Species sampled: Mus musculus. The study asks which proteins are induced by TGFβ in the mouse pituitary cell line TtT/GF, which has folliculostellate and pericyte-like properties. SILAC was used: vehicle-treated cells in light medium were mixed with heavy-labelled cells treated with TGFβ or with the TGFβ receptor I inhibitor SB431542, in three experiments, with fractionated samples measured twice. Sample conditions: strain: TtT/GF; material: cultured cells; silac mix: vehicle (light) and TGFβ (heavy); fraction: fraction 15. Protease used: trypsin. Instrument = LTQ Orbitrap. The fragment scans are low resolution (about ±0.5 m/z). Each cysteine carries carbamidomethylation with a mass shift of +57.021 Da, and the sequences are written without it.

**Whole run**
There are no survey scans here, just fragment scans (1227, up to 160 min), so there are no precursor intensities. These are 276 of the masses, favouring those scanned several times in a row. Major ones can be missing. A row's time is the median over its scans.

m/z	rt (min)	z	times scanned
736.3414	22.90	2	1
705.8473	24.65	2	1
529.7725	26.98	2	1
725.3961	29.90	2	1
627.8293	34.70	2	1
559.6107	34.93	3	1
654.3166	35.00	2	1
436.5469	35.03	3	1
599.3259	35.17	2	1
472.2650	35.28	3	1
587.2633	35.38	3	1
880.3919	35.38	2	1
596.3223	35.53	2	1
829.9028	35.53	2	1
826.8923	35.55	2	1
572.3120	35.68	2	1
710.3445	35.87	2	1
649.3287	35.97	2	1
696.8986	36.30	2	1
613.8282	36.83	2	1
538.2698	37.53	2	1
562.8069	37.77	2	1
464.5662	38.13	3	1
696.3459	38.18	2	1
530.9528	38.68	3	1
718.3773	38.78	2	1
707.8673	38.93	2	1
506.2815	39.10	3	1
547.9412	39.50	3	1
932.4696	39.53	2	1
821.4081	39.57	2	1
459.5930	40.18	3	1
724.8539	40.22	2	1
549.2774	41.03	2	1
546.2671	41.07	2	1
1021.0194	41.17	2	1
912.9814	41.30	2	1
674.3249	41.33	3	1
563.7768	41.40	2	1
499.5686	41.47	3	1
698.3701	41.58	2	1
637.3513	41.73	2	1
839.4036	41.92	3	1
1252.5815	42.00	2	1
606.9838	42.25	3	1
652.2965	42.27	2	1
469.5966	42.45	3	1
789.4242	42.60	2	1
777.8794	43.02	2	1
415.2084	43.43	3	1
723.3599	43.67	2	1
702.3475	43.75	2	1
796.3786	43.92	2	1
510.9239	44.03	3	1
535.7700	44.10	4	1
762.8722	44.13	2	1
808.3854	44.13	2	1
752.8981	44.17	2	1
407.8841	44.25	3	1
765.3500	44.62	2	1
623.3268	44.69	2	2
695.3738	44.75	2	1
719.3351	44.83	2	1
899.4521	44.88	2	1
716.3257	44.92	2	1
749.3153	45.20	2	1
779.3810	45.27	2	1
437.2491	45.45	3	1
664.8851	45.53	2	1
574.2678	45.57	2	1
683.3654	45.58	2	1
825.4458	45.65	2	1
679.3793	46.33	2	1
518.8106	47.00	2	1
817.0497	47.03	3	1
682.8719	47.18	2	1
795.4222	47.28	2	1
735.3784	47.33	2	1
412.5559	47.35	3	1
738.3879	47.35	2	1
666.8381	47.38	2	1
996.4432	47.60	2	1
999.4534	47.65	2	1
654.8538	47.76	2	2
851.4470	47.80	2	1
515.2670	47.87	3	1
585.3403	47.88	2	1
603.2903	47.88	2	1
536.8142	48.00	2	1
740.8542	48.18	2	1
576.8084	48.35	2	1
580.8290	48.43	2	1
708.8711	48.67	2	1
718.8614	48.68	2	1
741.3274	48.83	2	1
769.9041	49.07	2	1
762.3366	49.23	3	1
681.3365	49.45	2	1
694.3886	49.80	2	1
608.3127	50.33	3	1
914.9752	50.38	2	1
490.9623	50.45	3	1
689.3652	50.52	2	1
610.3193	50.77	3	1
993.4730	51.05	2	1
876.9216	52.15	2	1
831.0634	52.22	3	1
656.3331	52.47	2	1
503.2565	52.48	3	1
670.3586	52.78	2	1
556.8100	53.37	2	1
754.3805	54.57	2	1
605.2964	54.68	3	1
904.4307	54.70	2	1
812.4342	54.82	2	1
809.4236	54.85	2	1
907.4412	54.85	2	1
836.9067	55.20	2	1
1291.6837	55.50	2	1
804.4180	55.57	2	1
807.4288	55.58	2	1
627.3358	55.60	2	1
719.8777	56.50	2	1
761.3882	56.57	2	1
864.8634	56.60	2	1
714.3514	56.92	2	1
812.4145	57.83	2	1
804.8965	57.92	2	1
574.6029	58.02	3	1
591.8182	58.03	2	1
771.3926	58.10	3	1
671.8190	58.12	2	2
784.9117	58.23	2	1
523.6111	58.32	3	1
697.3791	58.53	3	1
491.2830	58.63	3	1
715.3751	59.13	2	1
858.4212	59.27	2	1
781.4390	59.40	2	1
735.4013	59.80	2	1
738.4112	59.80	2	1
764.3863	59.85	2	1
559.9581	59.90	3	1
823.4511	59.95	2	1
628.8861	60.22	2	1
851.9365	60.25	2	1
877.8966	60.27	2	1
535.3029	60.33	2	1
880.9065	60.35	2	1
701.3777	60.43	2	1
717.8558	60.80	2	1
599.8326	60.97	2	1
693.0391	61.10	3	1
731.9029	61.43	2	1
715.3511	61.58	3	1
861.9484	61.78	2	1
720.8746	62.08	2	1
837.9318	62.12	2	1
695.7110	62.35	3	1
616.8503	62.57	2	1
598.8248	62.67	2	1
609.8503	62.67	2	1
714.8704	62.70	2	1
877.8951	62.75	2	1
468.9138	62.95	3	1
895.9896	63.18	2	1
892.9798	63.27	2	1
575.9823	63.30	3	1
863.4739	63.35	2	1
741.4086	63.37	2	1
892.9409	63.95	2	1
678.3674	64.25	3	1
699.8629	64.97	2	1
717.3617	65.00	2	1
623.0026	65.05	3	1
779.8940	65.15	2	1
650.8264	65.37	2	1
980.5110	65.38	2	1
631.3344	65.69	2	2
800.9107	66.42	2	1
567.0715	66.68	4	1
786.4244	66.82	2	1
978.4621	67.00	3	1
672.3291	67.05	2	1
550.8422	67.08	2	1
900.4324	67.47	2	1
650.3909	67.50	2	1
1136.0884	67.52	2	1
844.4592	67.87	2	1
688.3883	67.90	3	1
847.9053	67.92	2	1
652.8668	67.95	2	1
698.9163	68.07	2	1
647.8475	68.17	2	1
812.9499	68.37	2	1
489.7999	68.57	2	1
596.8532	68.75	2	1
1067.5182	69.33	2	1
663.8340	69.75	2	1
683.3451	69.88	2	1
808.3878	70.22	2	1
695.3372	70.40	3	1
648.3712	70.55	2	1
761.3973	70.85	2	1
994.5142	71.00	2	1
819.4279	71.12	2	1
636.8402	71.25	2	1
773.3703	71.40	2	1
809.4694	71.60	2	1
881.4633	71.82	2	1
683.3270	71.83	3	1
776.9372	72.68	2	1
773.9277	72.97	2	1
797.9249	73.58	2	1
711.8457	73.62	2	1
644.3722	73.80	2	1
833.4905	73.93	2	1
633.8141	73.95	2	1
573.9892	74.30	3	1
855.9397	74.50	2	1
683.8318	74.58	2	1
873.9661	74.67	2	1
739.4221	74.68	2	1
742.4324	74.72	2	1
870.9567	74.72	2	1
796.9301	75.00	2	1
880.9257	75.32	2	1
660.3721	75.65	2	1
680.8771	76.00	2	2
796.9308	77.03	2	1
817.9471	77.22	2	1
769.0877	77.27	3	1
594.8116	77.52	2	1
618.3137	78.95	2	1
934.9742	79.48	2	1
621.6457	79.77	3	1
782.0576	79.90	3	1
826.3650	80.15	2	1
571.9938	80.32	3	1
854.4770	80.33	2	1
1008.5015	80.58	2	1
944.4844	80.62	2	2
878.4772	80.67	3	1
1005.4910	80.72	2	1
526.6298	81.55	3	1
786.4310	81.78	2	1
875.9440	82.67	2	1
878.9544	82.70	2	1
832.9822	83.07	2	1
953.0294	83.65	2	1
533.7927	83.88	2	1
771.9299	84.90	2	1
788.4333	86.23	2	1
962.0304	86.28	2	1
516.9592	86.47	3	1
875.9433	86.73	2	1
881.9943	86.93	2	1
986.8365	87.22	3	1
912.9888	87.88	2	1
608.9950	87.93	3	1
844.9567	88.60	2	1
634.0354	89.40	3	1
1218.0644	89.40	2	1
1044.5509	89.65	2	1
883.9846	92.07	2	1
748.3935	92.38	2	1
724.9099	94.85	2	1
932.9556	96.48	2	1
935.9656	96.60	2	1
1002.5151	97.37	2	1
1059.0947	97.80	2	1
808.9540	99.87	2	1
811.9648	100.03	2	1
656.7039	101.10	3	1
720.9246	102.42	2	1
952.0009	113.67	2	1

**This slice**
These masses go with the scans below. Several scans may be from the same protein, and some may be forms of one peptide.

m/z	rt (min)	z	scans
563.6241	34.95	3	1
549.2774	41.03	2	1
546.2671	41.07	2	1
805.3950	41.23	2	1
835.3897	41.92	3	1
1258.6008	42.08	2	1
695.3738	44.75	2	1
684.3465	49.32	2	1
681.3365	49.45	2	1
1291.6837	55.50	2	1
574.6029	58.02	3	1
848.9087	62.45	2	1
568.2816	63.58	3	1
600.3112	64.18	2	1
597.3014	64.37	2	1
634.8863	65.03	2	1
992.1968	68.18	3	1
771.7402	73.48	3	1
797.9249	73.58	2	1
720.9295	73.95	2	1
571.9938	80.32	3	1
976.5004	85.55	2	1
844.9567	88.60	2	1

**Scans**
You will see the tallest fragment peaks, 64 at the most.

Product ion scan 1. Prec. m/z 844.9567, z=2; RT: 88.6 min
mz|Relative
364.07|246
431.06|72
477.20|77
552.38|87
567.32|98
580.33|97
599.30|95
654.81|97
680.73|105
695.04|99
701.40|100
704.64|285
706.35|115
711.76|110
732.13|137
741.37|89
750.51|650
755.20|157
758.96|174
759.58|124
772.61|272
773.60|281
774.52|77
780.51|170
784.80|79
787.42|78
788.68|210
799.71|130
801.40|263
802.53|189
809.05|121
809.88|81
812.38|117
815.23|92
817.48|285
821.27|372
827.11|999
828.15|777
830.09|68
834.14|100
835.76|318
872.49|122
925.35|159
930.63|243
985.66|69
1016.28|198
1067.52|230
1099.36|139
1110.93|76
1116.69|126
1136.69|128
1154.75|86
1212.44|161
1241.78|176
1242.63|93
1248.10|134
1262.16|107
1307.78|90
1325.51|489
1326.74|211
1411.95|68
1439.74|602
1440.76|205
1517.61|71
Interpreted peaks: 364.07 [y3], 477.20 [y4], 817.48 [y7], 930.63 [y8], 1067.52 [y9], 1154.75 [y10], 1241.78 [y11], 695.04 [y12 2+], 872.49 [b8], 985.66 [b9], 1099.36 [b10], 1212.44 [b11], 1325.51 [b12], 1439.74 [b13], 1136.69 [y10-H2O], 431.06 [b4-NH3], 835.76 [precursor-H2O 2+], 1242.63 [y11 M+1], 1440.76 [b13 M+1]
Match: GDQFSSHLINLLNPK(+6.02) 99%
Source protein: Phospholipase A-2-activating protein (Plaa, P27612)

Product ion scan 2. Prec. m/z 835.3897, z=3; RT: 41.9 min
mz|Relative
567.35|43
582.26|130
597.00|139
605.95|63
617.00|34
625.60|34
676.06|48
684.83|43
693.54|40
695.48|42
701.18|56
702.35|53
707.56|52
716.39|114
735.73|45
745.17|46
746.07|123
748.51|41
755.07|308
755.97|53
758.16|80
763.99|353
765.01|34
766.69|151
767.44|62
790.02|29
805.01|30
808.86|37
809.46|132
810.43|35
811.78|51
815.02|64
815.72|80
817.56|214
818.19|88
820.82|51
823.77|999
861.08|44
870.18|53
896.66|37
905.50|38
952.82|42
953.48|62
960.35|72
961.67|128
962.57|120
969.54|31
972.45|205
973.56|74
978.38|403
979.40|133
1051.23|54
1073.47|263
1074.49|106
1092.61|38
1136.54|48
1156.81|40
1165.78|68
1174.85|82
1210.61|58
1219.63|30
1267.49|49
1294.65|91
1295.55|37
Interpreted peaks: 567.35 [y4], 809.46 [y6], 972.45 [y7], 1073.47 [y8], 1210.61 [y9], 1267.49 [y10], 763.99 [y13 2+], 1174.85 [y22 2+], 582.26 [b6], 978.38 [b10], 1136.54 [b12], 1294.65 [b14], 716.39 [b15 2+], 766.69 [b16 2+], 969.54 [b19 2+], 755.07 [y13-H2O 2+], 810.43 [y6 M+1], 973.56 [y7 M+1], 979.40 [b10 M+1], 1074.49 [y8 M+1], 1295.55 [b14 M+1]
Match: RPGAAEPSPDGTTGHTYNQYTQR 99%
Source protein: Fibronectin (Fn1, P11276)

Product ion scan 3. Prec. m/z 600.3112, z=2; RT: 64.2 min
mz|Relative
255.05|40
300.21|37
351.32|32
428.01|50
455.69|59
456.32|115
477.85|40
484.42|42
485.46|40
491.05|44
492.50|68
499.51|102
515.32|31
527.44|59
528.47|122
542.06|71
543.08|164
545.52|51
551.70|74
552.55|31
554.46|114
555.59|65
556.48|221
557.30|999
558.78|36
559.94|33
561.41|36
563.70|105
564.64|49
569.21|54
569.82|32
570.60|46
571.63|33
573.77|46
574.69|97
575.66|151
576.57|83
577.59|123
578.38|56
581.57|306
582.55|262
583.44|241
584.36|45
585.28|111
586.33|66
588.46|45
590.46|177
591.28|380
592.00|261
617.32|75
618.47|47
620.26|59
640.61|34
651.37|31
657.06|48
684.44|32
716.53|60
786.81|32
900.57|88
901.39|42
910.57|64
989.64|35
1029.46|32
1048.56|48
Interpreted peaks: 300.21 [y2], 716.53 [y6], 910.57 [y8], 499.51 [y9 2+], 543.08 [y10 2+], 484.42 [b5], 900.57 [b9], 591.28 [precursor-H2O 2+], 901.39 [b9 M+1]
Match: DSSGHVGFIFK(+6.02) 99%
Source protein: Syntenin-1 (Sdcbp, O08992)

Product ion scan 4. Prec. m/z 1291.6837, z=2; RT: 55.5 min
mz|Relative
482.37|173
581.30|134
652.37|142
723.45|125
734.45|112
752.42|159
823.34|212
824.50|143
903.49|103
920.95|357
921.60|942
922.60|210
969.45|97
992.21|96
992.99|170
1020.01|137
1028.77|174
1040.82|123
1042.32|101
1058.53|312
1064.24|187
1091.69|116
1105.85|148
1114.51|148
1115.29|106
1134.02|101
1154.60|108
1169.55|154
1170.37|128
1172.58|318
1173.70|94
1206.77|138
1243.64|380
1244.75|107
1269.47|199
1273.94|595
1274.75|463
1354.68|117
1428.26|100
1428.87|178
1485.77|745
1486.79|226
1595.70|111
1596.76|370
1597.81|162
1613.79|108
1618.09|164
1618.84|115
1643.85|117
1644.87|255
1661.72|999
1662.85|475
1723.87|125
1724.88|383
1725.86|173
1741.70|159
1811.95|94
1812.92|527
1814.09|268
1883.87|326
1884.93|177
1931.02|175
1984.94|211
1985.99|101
Interpreted peaks: 482.37 [y4], 652.37 [y6], 723.45 [y7], 921.60 [y9], 1058.53 [y10], 1172.58 [y11], 1243.64 [y12], 1428.87 [y14], 1485.77 [y15], 1613.79 [y16], 1812.92 [y18], 1883.87 [y19], 1984.94 [y20], 1028.77 [y21 2+], 1064.24 [y22 2+], 1114.51 [y23 2+], 969.45 [b10], 1154.60 [b12], 1661.72 [b17], 1931.02 [b20], 903.49 [y9-H2O], 1354.68 [y13-NH3], 1596.76 [y16-NH3], 1723.87 [y17-H2O], 1724.88 [y17-NH3], 752.42 [b8-H2O], 823.34 [b9-H2O], 1643.85 [b17-H2O], 1644.87 [b17-NH3], 581.30 [y5 or b6-NH3], 922.60 [y9 M+1], 1173.70 [y11 M+1], 1244.75 [y12 M+1], 1486.79 [y15 M+1], 1597.81 [y16-NH3 M+1], 1662.85 [b17 M+1], 1725.86 [y17-NH3 M+1], 1814.09 [y18 M+1], 1884.93 [y19 M+1], 1985.99 [y20 M+1]
Match: LLQTAATAAQQGGQANHPTAAVVTEK(+6.02) 99%
Source protein: Signal transducer and activator of transcription 3 (Stat3, P42227)

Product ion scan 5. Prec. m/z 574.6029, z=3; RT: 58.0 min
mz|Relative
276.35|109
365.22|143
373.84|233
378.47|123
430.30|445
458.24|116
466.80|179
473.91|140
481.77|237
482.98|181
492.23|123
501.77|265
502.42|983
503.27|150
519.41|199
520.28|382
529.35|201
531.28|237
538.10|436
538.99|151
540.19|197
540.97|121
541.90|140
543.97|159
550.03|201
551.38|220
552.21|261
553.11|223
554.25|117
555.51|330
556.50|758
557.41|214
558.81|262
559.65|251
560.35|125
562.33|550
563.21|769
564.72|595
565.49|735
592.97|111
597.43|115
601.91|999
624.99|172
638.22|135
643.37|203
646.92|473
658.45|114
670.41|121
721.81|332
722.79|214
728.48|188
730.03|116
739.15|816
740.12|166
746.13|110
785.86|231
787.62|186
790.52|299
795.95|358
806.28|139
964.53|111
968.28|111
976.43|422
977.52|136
Interpreted peaks: 430.30 [y3], 529.35 [y4], 643.37 [y5], 790.52 [y6], 976.43 [y7], 601.91 [y9 2+], 670.41 [y10 2+], 739.15 [y11 2+], 795.95 [y12 2+], 520.28 [b4], 373.84 [b6 2+], 466.80 [b7 2+], 540.19 [b8 2+], 597.43 [b9 2+], 646.92 [b10 2+], 728.48 [b11 2+], 531.28 [y12 3+ or b8-H2O 2+], 977.52 [y7 M+1]
Match: MNHHPEWFNVYNK(+6.02) 99%
Source protein: Pterin-4-alpha-carbinolamine dehydratase 2 (Pcbd2, Q9CZL5)

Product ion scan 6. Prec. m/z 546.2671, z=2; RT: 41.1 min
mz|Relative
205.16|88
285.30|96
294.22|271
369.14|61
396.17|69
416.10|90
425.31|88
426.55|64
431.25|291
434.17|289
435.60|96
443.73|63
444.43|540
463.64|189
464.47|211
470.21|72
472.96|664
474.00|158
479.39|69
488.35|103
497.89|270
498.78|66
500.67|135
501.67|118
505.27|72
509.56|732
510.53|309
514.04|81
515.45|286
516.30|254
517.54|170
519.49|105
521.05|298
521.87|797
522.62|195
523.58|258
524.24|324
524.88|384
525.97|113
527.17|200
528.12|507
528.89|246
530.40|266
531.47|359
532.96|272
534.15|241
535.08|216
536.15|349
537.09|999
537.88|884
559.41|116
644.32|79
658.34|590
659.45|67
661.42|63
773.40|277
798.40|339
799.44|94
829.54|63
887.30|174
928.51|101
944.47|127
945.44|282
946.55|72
Interpreted peaks: 294.22 [y2], 431.25 [y3], 559.41 [y4], 658.34 [y5], 773.40 [y6], 887.30 [y7], 444.43 [y7 2+], 944.47 [y8], 472.96 [y8 2+], 205.16 [b2], 434.17 [b4], 661.42 [b6], 798.40 [b7], 945.44 [b8], 416.10 [b4-H2O], 644.32 [b6-NH3], 505.27 [a5], 537.09 [precursor-H2O 2+], 659.45 [y5 M+1], 799.44 [b7 M+1], 946.55 [b8 M+1]
Match: FGNDVQHFK 99%
Source protein: Growth factor receptor-bound protein 2 (Grb2, Q60631)

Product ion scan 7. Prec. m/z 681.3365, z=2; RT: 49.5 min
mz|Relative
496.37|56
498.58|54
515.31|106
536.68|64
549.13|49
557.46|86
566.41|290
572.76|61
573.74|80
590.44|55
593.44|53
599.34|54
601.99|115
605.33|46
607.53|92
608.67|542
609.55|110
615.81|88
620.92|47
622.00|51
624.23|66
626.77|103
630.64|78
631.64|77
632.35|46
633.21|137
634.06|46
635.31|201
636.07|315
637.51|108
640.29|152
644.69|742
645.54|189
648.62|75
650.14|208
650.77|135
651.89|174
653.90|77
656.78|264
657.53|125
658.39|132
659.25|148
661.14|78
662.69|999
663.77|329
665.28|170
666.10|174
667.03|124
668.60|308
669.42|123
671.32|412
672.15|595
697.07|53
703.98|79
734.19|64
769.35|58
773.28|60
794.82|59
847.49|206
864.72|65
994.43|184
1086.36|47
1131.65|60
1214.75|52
Interpreted peaks: 496.37 [y4], 633.21 [y5], 734.19 [y6], 847.49 [y7], 994.43 [y8], 1131.65 [y9], 566.41 [y9 2+], 615.81 [y10 2+], 515.31 [b4], 672.15 [precursor-H2O 2+], 634.06 [y5 M+1]
Match: MVHFLTHYADK 99%
Source protein: PAT complex subunit CCDC47 (Ccdc47, Q9D024)

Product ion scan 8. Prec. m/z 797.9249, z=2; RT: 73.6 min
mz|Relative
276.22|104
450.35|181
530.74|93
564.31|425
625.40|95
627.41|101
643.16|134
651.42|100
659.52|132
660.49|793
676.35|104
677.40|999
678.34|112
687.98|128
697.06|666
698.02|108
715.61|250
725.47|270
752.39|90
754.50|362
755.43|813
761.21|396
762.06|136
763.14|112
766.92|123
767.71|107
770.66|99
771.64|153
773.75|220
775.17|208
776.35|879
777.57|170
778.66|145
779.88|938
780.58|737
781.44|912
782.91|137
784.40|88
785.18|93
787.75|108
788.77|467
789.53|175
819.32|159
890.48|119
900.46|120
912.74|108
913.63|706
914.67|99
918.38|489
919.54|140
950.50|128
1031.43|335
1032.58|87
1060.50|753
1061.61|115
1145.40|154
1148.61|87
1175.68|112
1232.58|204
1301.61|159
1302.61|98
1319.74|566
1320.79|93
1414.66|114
Interpreted peaks: 450.35 [y4], 564.31 [y5], 677.40 [y6], 776.35 [y7], 913.63 [y8], 1060.50 [y9], 530.74 [y9 2+], 1175.68 [y10], 1232.58 [y11], 1319.74 [y12], 660.49 [y12 2+], 819.32 [b7], 918.38 [b8], 1031.43 [b9], 1145.40 [b10], 1301.61 [b12], 1414.66 [b13], 659.52 [y6-H2O], 900.46 [b8-H2O], 276.22 [b2 or y2-H2O], 651.42 [b12 2+ or y12-H2O 2+], 788.77 [precursor-H2O 2+], 678.34 [y6 M+1], 914.67 [y8 M+1], 919.54 [b8 M+1], 1032.58 [b9 M+1], 1061.61 [y9 M+1], 1302.61 [b12 M+1], 1320.79 [y12 M+1]
Match: FQSGDFHVINGVLR(+6.02) 99%
Source protein: Exportin-2 (Cse1l, Q9ERK4)

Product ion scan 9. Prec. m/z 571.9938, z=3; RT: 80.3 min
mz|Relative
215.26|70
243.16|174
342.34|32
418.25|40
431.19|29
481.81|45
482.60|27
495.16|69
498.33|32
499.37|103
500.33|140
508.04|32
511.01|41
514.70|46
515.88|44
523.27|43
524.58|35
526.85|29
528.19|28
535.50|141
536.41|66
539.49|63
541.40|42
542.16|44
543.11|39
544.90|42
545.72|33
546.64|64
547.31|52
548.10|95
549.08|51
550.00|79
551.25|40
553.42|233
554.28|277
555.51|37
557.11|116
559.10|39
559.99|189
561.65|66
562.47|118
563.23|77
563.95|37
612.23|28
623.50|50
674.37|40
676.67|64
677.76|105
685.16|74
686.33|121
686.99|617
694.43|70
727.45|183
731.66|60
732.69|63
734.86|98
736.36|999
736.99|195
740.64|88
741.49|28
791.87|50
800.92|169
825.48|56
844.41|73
Interpreted peaks: 623.50 [y5], 694.43 [y6], 825.48 [y7], 686.99 [y12 2+], 736.36 [y13 2+], 800.92 [y14 2+], 243.16 [b2], 342.34 [b3], 727.45 [y13-H2O 2+]
Match: IEVPLHSLMAQTQLK(+6.02) 99%
Source protein: Heat shock protein 105 kDa (Hsph1, Q61699)

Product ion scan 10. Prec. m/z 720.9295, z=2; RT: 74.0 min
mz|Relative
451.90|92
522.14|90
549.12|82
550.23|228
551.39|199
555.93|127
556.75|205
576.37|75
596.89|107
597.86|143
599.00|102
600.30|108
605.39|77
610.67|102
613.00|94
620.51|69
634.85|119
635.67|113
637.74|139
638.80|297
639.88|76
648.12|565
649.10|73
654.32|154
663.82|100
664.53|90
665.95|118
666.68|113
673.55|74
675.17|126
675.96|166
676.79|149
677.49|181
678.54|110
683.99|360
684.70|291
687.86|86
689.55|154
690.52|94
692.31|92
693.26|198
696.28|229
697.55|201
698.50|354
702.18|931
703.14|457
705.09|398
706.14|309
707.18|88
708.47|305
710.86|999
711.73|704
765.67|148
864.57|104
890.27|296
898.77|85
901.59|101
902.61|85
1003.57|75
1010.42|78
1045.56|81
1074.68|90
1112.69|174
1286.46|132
Interpreted peaks: 765.67 [y7], 451.90 [y8 2+], 1112.69 [y10], 664.53 [y13 2+], 1003.57 [b10], 1074.68 [b11]
Match: LGASPLHVDLATLK(+6.02) 99%
Source protein: V-type proton ATPase subunit S1 (Atp6ap1, Q9R1Q9)

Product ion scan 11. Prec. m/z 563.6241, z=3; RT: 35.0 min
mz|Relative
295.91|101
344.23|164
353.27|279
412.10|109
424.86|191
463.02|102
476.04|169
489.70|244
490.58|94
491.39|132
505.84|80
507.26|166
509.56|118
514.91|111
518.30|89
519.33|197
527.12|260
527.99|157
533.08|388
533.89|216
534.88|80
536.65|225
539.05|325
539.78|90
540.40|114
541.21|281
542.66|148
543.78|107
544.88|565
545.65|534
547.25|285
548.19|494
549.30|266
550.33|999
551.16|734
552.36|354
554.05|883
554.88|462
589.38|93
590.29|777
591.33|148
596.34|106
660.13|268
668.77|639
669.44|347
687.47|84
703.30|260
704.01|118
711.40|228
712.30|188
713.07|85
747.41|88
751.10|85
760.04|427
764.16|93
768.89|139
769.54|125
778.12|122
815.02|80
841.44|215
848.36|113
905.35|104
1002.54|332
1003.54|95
Interpreted peaks: 353.27 [y3], 596.34 [y5], 711.40 [y6], 848.36 [y7], 424.86 [y7 2+], 905.35 [y8], 1002.54 [y9], 550.33 [y10 2+], 764.16 [y14 2+], 519.33 [b4], 590.29 [b5], 295.91 [b5 2+], 687.47 [b6], 344.23 [b6 2+], 841.44 [b8], 489.70 [b9 2+], 547.25 [b10 2+], 668.77 [b12 2+], 768.89 [b14 2+], 760.04 [b14-H2O 2+], 591.33 [b5 M+1], 1003.54 [y9 M+1]
Match: R(+6.02)PMQAPPGHDQDSLK(+6.02) 99%
Source protein: Golgi-associated PDZ and coiled-coil motif-containing protein (Gopc, Q8BH60)

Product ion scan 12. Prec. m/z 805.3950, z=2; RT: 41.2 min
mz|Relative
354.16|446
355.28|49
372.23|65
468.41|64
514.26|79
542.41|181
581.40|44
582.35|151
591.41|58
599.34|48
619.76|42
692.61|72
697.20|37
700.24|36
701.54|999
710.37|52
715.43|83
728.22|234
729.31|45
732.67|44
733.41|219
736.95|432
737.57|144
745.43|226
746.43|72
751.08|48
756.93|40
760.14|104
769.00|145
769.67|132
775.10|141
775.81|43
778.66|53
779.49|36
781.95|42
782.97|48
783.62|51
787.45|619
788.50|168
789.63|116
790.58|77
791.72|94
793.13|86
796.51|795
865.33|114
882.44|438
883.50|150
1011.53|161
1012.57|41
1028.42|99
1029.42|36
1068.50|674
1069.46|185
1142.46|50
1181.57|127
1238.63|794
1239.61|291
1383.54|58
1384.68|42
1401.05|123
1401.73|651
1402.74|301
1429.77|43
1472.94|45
Interpreted peaks: 468.41 [y4], 582.35 [y5], 745.43 [y6], 882.44 [y7], 1011.53 [y8], 1068.50 [y9], 1181.57 [y10], 591.41 [y10 2+], 1238.63 [y11], 619.76 [y11 2+], 1401.73 [y12], 701.54 [y12 2+], 736.95 [y13 2+], 372.23 [b3], 542.41 [b5], 599.34 [b6], 865.33 [b8], 1028.42 [b9], 1142.46 [b10], 1429.77 [b13], 715.43 [b13 2+], 354.16 [b3-H2O], 581.40 [b6-H2O], 710.37 [b7-H2O], 514.26 [a5], 728.22 [b7 or y13-H2O 2+], 796.51 [precursor-H2O 2+], 355.28 [b3-H2O M+1], 746.43 [y6 M+1], 883.50 [y7 M+1], 1012.57 [y8 M+1], 1029.42 [b9 M+1], 1069.46 [y9 M+1], 1239.61 [y11 M+1], 1402.74 [y12 M+1]
Match: HAYGLGEHYNSVTR(+6.02) 99%
Source protein: Deubiquitinase OTUD6B (Otud6b, Q8K2H2)

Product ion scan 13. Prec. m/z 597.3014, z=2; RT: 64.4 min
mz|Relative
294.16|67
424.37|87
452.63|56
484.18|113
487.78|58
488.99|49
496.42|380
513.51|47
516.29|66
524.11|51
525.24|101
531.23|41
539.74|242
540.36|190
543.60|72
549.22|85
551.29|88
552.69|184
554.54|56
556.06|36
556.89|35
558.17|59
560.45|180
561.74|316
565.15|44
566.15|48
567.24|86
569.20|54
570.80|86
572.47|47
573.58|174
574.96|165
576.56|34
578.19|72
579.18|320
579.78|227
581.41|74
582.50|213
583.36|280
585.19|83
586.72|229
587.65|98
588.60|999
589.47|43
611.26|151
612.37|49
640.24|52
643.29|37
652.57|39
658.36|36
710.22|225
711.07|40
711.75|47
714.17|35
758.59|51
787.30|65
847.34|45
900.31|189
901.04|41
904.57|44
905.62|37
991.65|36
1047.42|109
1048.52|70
Relative to scan 3, this peptide measures about 6.02 Da lighter. Shared peaks include that scan's b5 and b9. Moved by the same mass, divided by the ion's charge: that scan's y2 to 294.16, y6 to 710.22, y8 to 904.57, y9 2+ to 496.42, y10 2+ to 539.74.
Interpreted peaks: 294.16 [y2], 611.26 [y5], 710.22 [y6], 847.34 [y7], 424.37 [y7 2+], 904.57 [y8], 496.42 [y9 2+], 539.74 [y10 2+], 484.18 [b5], 583.36 [b6], 640.24 [b7], 787.30 [b8], 900.31 [b9], 1047.42 [b10], 565.15 [b6-H2O], 588.60 [precursor-H2O 2+], 612.37 [y5 M+1], 711.07 [y6 M+1], 1048.52 [b10 M+1]
Match: DSSGHVGFIFK 99%
Source protein: Syntenin-1 (Sdcbp, O08992)

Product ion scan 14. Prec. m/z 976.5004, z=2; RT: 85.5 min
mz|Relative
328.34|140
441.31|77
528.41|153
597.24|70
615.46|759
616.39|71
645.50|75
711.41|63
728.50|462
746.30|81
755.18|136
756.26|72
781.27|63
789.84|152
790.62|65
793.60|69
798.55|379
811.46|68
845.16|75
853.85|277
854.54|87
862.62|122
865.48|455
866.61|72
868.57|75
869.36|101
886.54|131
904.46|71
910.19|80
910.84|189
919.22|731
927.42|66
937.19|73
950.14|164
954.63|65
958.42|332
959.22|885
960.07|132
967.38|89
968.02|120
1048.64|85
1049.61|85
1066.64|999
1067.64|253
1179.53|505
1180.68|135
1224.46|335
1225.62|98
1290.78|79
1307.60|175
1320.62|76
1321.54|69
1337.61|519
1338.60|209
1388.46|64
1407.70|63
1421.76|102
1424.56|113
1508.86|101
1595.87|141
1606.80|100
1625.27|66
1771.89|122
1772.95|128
Interpreted peaks: 328.34 [y2], 441.31 [y3], 528.41 [y4], 615.46 [y5], 728.50 [y6], 865.48 [y7], 1066.64 [y9], 1179.53 [y10], 1307.60 [y11], 1421.76 [y12], 1508.86 [y13], 1595.87 [y14], 798.55 [y14 2+], 862.62 [y15 2+], 919.22 [y16 2+], 886.54 [b8], 1224.46 [b11], 1337.61 [b12], 1424.56 [b13], 1771.89 [b16], 597.24 [y5-H2O], 1048.64 [y9-H2O], 1290.78 [y11-NH3], 910.19 [y16-H2O 2+], 868.57 [b8-H2O], 869.36 [b8-NH3], 1320.62 [b12-NH3], 1407.70 [b13-NH3], 1606.80 [b15-H2O], 755.18 [y13 2+ or b7-H2O], 967.38 [precursor-H2O 2+], 616.39 [y5 M+1], 866.61 [y7 M+1], 1067.64 [y9 M+1], 1180.68 [y10 M+1], 1225.62 [b11 M+1], 1321.54 [b12-NH3 M+1], 1338.60 [b12 M+1], 1772.95 [b16 M+1]
Match: DLQSSNQLSNHISSLFR(+6.02) 99%
Source protein: Glucose-6-phosphate 1-dehydrogenase X (G6pdx, Q00612) (or a close relative)

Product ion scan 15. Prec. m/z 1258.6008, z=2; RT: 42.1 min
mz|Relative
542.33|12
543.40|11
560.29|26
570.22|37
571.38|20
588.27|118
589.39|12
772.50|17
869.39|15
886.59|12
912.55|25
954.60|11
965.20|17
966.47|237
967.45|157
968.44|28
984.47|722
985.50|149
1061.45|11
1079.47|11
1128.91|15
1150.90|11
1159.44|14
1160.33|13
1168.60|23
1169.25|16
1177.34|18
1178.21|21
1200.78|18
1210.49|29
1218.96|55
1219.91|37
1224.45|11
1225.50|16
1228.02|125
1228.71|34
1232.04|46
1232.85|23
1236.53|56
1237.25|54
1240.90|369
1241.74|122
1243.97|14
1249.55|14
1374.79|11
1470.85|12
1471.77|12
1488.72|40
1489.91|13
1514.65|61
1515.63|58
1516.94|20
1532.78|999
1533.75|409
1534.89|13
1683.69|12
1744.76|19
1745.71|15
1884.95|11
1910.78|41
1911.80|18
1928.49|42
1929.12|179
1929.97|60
Interpreted peaks: 1532.78 [y13], 1929.12 [y17], 588.27 [b6], 984.47 [b10], 1514.65 [y13-H2O], 1910.78 [y17-H2O], 570.22 [b6-H2O], 966.47 [b10-H2O], 560.29 [a6], 589.39 [b6 M+1], 985.50 [b10 M+1], 1533.75 [y13 M+1], 1929.97 [y17 M+1]
Match: R(+6.02)PGAAEPSPDGTTGHTYNQYTQR(+6.02) 90%
Source protein: Fibronectin (Fn1, P11276)

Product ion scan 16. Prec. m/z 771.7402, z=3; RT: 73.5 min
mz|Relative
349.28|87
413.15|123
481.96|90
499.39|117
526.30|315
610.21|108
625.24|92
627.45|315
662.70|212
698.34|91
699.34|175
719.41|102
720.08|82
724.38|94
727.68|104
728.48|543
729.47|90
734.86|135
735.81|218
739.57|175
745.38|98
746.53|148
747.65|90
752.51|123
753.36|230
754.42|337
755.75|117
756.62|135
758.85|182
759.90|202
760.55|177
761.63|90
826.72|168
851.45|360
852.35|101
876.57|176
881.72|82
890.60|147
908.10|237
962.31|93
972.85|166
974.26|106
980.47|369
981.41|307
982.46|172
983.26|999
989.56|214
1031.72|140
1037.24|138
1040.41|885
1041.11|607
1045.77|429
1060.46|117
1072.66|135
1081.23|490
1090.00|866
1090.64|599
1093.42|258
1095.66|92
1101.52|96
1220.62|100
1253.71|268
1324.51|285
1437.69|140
Interpreted peaks: 499.39 [y4], 851.45 [y7], 980.47 [y8], 1093.42 [y9], 1253.71 [y10], 1324.51 [y11], 1437.69 [y12], 719.41 [y12 2+], 826.72 [y14 2+], 890.60 [y15 2+], 983.26 [y17 2+], 1040.41 [y18 2+], 1090.00 [y19 2+], 349.28 [b3], 876.57 [b8], 989.56 [b9], 1060.46 [b10], 1220.62 [b11], 908.10 [b16 2+], 1045.77 [b18 2+], 1081.23 [b19 2+], 745.38 [b7-H2O], 627.45 [y5 or y10 2+], 852.35 [y7 M+1]
Match: K(+6.02)VDGQQTIIACIESHQFQAK(+6.02) 99%
Source protein: F-actin-capping protein subunit alpha-2 (Capza2, P47754)

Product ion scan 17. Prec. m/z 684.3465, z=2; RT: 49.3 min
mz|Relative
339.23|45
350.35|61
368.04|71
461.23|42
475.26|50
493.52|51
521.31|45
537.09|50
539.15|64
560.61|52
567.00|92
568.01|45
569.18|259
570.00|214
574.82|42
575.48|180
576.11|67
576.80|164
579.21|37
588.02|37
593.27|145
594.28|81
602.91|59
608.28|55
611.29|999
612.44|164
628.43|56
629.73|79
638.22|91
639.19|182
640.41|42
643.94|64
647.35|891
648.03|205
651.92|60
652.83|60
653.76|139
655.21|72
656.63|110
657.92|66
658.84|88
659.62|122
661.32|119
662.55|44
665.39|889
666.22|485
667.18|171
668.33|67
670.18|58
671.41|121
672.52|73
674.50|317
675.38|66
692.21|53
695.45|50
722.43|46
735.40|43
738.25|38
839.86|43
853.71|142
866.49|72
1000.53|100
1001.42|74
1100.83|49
Compared with scan 7, this peptide measures about 6.02 Da heavier. Moved by the same mass, divided by the ion's charge: scan 7's y5 to 639.19, y7 to 853.71, y8 to 1000.53, y9 2+ to 569.18.
Interpreted peaks: 339.23 [y3], 639.19 [y5], 853.71 [y7], 1000.53 [y8], 569.18 [y9 2+], 368.04 [b3], 628.43 [b5], 866.49 [b7], 722.43 [y6-H2O], 1001.42 [y8 M+1]
Match: MVHFLTHYADK(+6.02) 90%
Source protein: PAT complex subunit CCDC47 (Ccdc47, Q9D024)

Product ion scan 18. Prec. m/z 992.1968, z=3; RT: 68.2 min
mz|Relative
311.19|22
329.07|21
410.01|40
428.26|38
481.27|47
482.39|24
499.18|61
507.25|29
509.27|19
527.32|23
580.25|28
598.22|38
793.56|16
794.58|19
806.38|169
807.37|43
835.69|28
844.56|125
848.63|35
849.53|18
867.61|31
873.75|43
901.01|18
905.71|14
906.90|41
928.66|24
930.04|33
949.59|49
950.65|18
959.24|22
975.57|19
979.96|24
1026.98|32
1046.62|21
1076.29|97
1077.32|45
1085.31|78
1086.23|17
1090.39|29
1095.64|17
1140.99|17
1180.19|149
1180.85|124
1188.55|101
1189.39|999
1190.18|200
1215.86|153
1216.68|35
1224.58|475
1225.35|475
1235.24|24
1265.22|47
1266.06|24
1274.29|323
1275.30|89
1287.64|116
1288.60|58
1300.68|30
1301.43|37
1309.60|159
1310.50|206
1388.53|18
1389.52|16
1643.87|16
Interpreted peaks: 507.25 [y4], 806.38 [y7], 1287.64 [y12], 928.66 [y18 2+], 1046.62 [y20 2+], 1189.39 [y23 2+], 1224.58 [y24 2+], 1274.29 [y25 2+], 1309.60 [y26 2+], 959.24 [y29 3+], 428.26 [b5], 527.32 [b6], 598.22 [b7], 844.56 [b18 2+], 949.59 [b20 2+], 1085.31 [b23 2+], 1180.19 [y23-H2O 2+], 1180.85 [y23-NH3 2+], 1265.22 [y25-H2O 2+], 1300.68 [y26-H2O 2+], 580.25 [b7-H2O], 1188.55 [b13-H2O], 1076.29 [b23-H2O 2+], 1225.35 [b26-H2O 2+], 329.07 [a4], 499.18 [a6], 1215.86 [y24-H2O 2+ or y24-NH3 2+], 807.37 [y7 M+1], 1288.60 [y12 M+1]
Match: VSAVAVAPTSVHSSVGHTPIATVPAMPQEK(+6.02) 99%
Source protein: Ribosome-binding protein 1 (Rrbp1, Q99PL5)

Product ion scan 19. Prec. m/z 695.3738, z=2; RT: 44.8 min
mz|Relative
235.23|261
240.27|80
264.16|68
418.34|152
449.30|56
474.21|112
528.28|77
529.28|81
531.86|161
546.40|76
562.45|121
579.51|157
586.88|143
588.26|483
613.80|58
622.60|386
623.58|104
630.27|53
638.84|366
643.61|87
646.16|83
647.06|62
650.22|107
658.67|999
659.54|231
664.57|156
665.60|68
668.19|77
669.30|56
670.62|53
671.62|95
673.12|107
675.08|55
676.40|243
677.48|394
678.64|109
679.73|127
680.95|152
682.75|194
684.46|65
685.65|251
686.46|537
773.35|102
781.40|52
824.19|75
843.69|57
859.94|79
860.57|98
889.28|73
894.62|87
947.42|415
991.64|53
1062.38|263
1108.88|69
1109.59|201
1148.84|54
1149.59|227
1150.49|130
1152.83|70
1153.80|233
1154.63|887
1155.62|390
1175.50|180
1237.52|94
Interpreted peaks: 418.34 [y3], 546.40 [y4], 773.35 [y6], 860.57 [y7], 947.42 [y8], 474.21 [y8 2+], 1062.38 [y9], 531.86 [y9 2+], 1175.50 [y10], 588.26 [y10 2+], 638.84 [y11 2+], 1109.59 [b10], 1237.52 [b11], 264.16 [y2-NH3], 528.28 [y4-H2O], 529.28 [y4-NH3], 579.51 [y10-H2O 2+], 686.46 [precursor-H2O 2+]
Match: ITLDSSNLQHQK(+6.02) 99%
Source protein: Exosome complex exonuclease RRP44 (Dis3, Q9CSH3)

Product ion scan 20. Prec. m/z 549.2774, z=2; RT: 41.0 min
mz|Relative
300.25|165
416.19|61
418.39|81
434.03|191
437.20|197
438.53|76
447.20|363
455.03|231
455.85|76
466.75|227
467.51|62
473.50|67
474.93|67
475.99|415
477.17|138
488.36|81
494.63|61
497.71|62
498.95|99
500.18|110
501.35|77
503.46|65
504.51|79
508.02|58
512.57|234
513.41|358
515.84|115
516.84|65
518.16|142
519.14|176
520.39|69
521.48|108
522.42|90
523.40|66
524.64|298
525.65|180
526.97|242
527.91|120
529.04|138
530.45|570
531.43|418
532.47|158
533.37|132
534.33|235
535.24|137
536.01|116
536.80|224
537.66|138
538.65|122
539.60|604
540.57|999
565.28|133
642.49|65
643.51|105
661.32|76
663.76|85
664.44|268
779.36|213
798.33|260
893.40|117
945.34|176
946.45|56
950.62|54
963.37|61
Against scan 6, the neutral mass is about 6.02 Da heavier. The peaks in common include scan 6's b4, b6, b7 and b8. Moved by the same mass: that scan's y2 to 300.25, y3 to 437.20, y4 to 565.28, y5 to 664.44, y6 to 779.36.
Interpreted peaks: 300.25 [y2], 437.20 [y3], 565.28 [y4], 664.44 [y5], 779.36 [y6], 893.40 [y7], 447.20 [y7 2+], 475.99 [y8 2+], 434.03 [b4], 661.32 [b6], 798.33 [b7], 945.34 [b8], 416.19 [b4-H2O], 540.57 [precursor-H2O 2+], 946.45 [b8 M+1]
Match: FGNDVQHFK(+6.02) 99%
Source protein: Growth factor receptor-bound protein 2 (Grb2, Q60631)

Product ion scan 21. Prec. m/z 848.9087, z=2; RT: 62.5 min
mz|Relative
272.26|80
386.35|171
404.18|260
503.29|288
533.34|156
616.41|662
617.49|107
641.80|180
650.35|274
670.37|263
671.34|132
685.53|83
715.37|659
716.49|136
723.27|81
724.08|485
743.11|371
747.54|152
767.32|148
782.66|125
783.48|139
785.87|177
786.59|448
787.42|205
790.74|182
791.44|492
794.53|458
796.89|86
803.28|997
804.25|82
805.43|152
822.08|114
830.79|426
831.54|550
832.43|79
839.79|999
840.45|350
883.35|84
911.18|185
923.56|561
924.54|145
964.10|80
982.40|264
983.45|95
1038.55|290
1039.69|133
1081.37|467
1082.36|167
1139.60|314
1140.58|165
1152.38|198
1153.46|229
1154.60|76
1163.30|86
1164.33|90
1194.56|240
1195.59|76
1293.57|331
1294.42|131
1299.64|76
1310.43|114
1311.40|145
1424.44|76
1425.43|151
Interpreted peaks: 404.18 [y3], 503.29 [y4], 616.41 [y5], 715.37 [y6], 786.59 [y7], 923.56 [y8], 1038.55 [y9], 1139.60 [y10], 1299.64 [y11], 650.35 [y11 2+], 724.08 [y12 2+], 767.32 [y13 2+], 911.18 [b7], 982.40 [b8], 1081.37 [b9], 1194.56 [b10], 1293.57 [b11], 883.35 [a7], 839.79 [precursor-H2O 2+], 617.49 [y5 M+1], 716.49 [y6 M+1], 787.42 [y7 M+1], 924.54 [y8 M+1], 983.45 [b8 M+1], 1039.69 [y9 M+1], 1082.36 [b9 M+1], 1140.58 [y10 M+1], 1195.59 [b10 M+1], 1294.42 [b11 M+1]
Match: YSFCTDHAVLVQTR 99%
Source protein: Fibronectin (Fn1, P11276)

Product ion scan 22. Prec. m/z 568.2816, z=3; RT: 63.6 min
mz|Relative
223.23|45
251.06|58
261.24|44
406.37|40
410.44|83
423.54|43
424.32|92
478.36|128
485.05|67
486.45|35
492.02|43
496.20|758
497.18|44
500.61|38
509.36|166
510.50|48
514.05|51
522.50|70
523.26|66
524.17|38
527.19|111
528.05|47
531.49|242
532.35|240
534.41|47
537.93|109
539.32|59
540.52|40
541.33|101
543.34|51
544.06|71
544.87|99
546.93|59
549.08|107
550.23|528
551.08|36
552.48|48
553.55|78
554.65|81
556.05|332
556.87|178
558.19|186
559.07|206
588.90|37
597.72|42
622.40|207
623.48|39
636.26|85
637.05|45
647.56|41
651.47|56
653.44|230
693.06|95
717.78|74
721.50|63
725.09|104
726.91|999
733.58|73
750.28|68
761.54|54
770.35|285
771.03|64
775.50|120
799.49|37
Against scan 21, this peptide measures about 6.02 Da heavier. Shifted by that mass, divided by the ion's charge: scan 21's y3 to 410.44, y4 to 509.36, y5 to 622.40, y6 to 721.50, y11 2+ to 653.44.
Interpreted peaks: 410.44 [y3], 509.36 [y4], 622.40 [y5], 721.50 [y6], 653.44 [y11 2+], 726.91 [y12 2+], 770.35 [y13 2+], 251.06 [b2], 558.19 [b4], 541.33 [b9 2+], 775.50 [y7-NH3], 223.23 [a2], 510.50 [y4 M+1], 623.48 [y5 M+1]
Match: YSFCTDHAVLVQTR(+6.02) 99%
Source protein: Fibronectin (Fn1, P11276)

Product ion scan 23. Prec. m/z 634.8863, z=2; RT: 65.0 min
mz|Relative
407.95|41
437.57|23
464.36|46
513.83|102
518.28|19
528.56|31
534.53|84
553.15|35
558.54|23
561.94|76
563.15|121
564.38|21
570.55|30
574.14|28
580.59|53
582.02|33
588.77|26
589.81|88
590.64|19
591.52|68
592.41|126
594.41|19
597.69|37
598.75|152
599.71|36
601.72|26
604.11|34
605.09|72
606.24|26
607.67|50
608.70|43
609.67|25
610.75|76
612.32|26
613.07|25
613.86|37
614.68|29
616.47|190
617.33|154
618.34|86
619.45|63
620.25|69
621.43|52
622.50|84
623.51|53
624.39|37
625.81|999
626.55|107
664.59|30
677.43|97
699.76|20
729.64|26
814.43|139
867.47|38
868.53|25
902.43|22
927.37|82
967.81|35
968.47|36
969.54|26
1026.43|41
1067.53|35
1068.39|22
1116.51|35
Interpreted peaks: 563.15 [y5], 677.43 [y6], 814.43 [y7], 927.37 [y8], 513.83 [y9 2+], 592.41 [b5], 902.43 [b8], 1116.51 [b10], 625.81 [precursor-H2O 2+]
Match: ELVLHNPVTLK(+6.02) 99%
Source protein: Probable ATP-dependent RNA helicase DDX56 (Ddx56, Q9D0R4)

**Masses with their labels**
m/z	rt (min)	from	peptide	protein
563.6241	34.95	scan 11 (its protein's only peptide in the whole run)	R(+6.02)PMQAPPGHDQDSLK(+6.02)	Gopc (rests on one peptide)
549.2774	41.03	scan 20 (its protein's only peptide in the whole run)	FGNDVQHFK(+6.02)	Grb2 (rests on one peptide)
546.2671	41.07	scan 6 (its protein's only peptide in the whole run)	FGNDVQHFK	Grb2 (rests on one peptide)
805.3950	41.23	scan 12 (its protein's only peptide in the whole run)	HAYGLGEHYNSVTR(+6.02)	Otud6b (rests on one peptide)
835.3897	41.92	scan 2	RPGAAEPSPDGTTGHTYNQYTQR	Fn1
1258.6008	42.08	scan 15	R(+6.02)PGAAEPSPDGTTGHTYNQYTQR(+6.02)	Fn1
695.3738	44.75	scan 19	ITLDSSNLQHQK(+6.02)	Dis3
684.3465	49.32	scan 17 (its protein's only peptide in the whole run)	MVHFLTHYADK(+6.02)	Ccdc47 (rests on one peptide)
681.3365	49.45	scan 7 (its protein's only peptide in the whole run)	MVHFLTHYADK	Ccdc47 (rests on one peptide)
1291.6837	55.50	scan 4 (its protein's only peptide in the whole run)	LLQTAATAAQQGGQANHPTAAVVTEK(+6.02)	Stat3 (rests on one peptide)
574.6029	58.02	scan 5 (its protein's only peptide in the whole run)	MNHHPEWFNVYNK(+6.02)	Pcbd2 (rests on one peptide)
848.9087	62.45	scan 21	YSFCTDHAVLVQTR	Fn1
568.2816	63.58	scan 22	YSFCTDHAVLVQTR(+6.02)	Fn1
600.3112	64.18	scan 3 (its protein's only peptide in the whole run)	DSSGHVGFIFK(+6.02)	Sdcbp (rests on one peptide)
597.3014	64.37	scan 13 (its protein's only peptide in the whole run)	DSSGHVGFIFK	Sdcbp (rests on one peptide)
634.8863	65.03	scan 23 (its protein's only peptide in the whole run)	ELVLHNPVTLK(+6.02)	Ddx56 (rests on one peptide)
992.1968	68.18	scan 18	VSAVAVAPTSVHSSVGHTPIATVPAMPQEK(+6.02)	Rrbp1
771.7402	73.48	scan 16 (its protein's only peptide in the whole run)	K(+6.02)VDGQQTIIACIESHQFQAK(+6.02)	Capza2 (rests on one peptide)
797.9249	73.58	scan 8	FQSGDFHVINGVLR(+6.02)	Cse1l
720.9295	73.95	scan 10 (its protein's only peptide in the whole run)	LGASPLHVDLATLK(+6.02)	Atp6ap1 (rests on one peptide)
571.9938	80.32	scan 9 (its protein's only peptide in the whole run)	IEVPLHSLMAQTQLK(+6.02)	Hsph1 (rests on one peptide)
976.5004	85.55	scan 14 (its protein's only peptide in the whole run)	DLQSSNQLSNHISSLFR(+6.02)	G6pdx (or a close relative) (rests on one peptide)
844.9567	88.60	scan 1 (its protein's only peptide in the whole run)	GDQFSSHLINLLNPK(+6.02)	Plaa (rests on one peptide)

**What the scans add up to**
- Scans 2, 15, 21 and 22: 2 peptides of Fibronectin (Fn1, P11276). These scans cover residues 398-411 and 2425-2447 of its 2477 residues.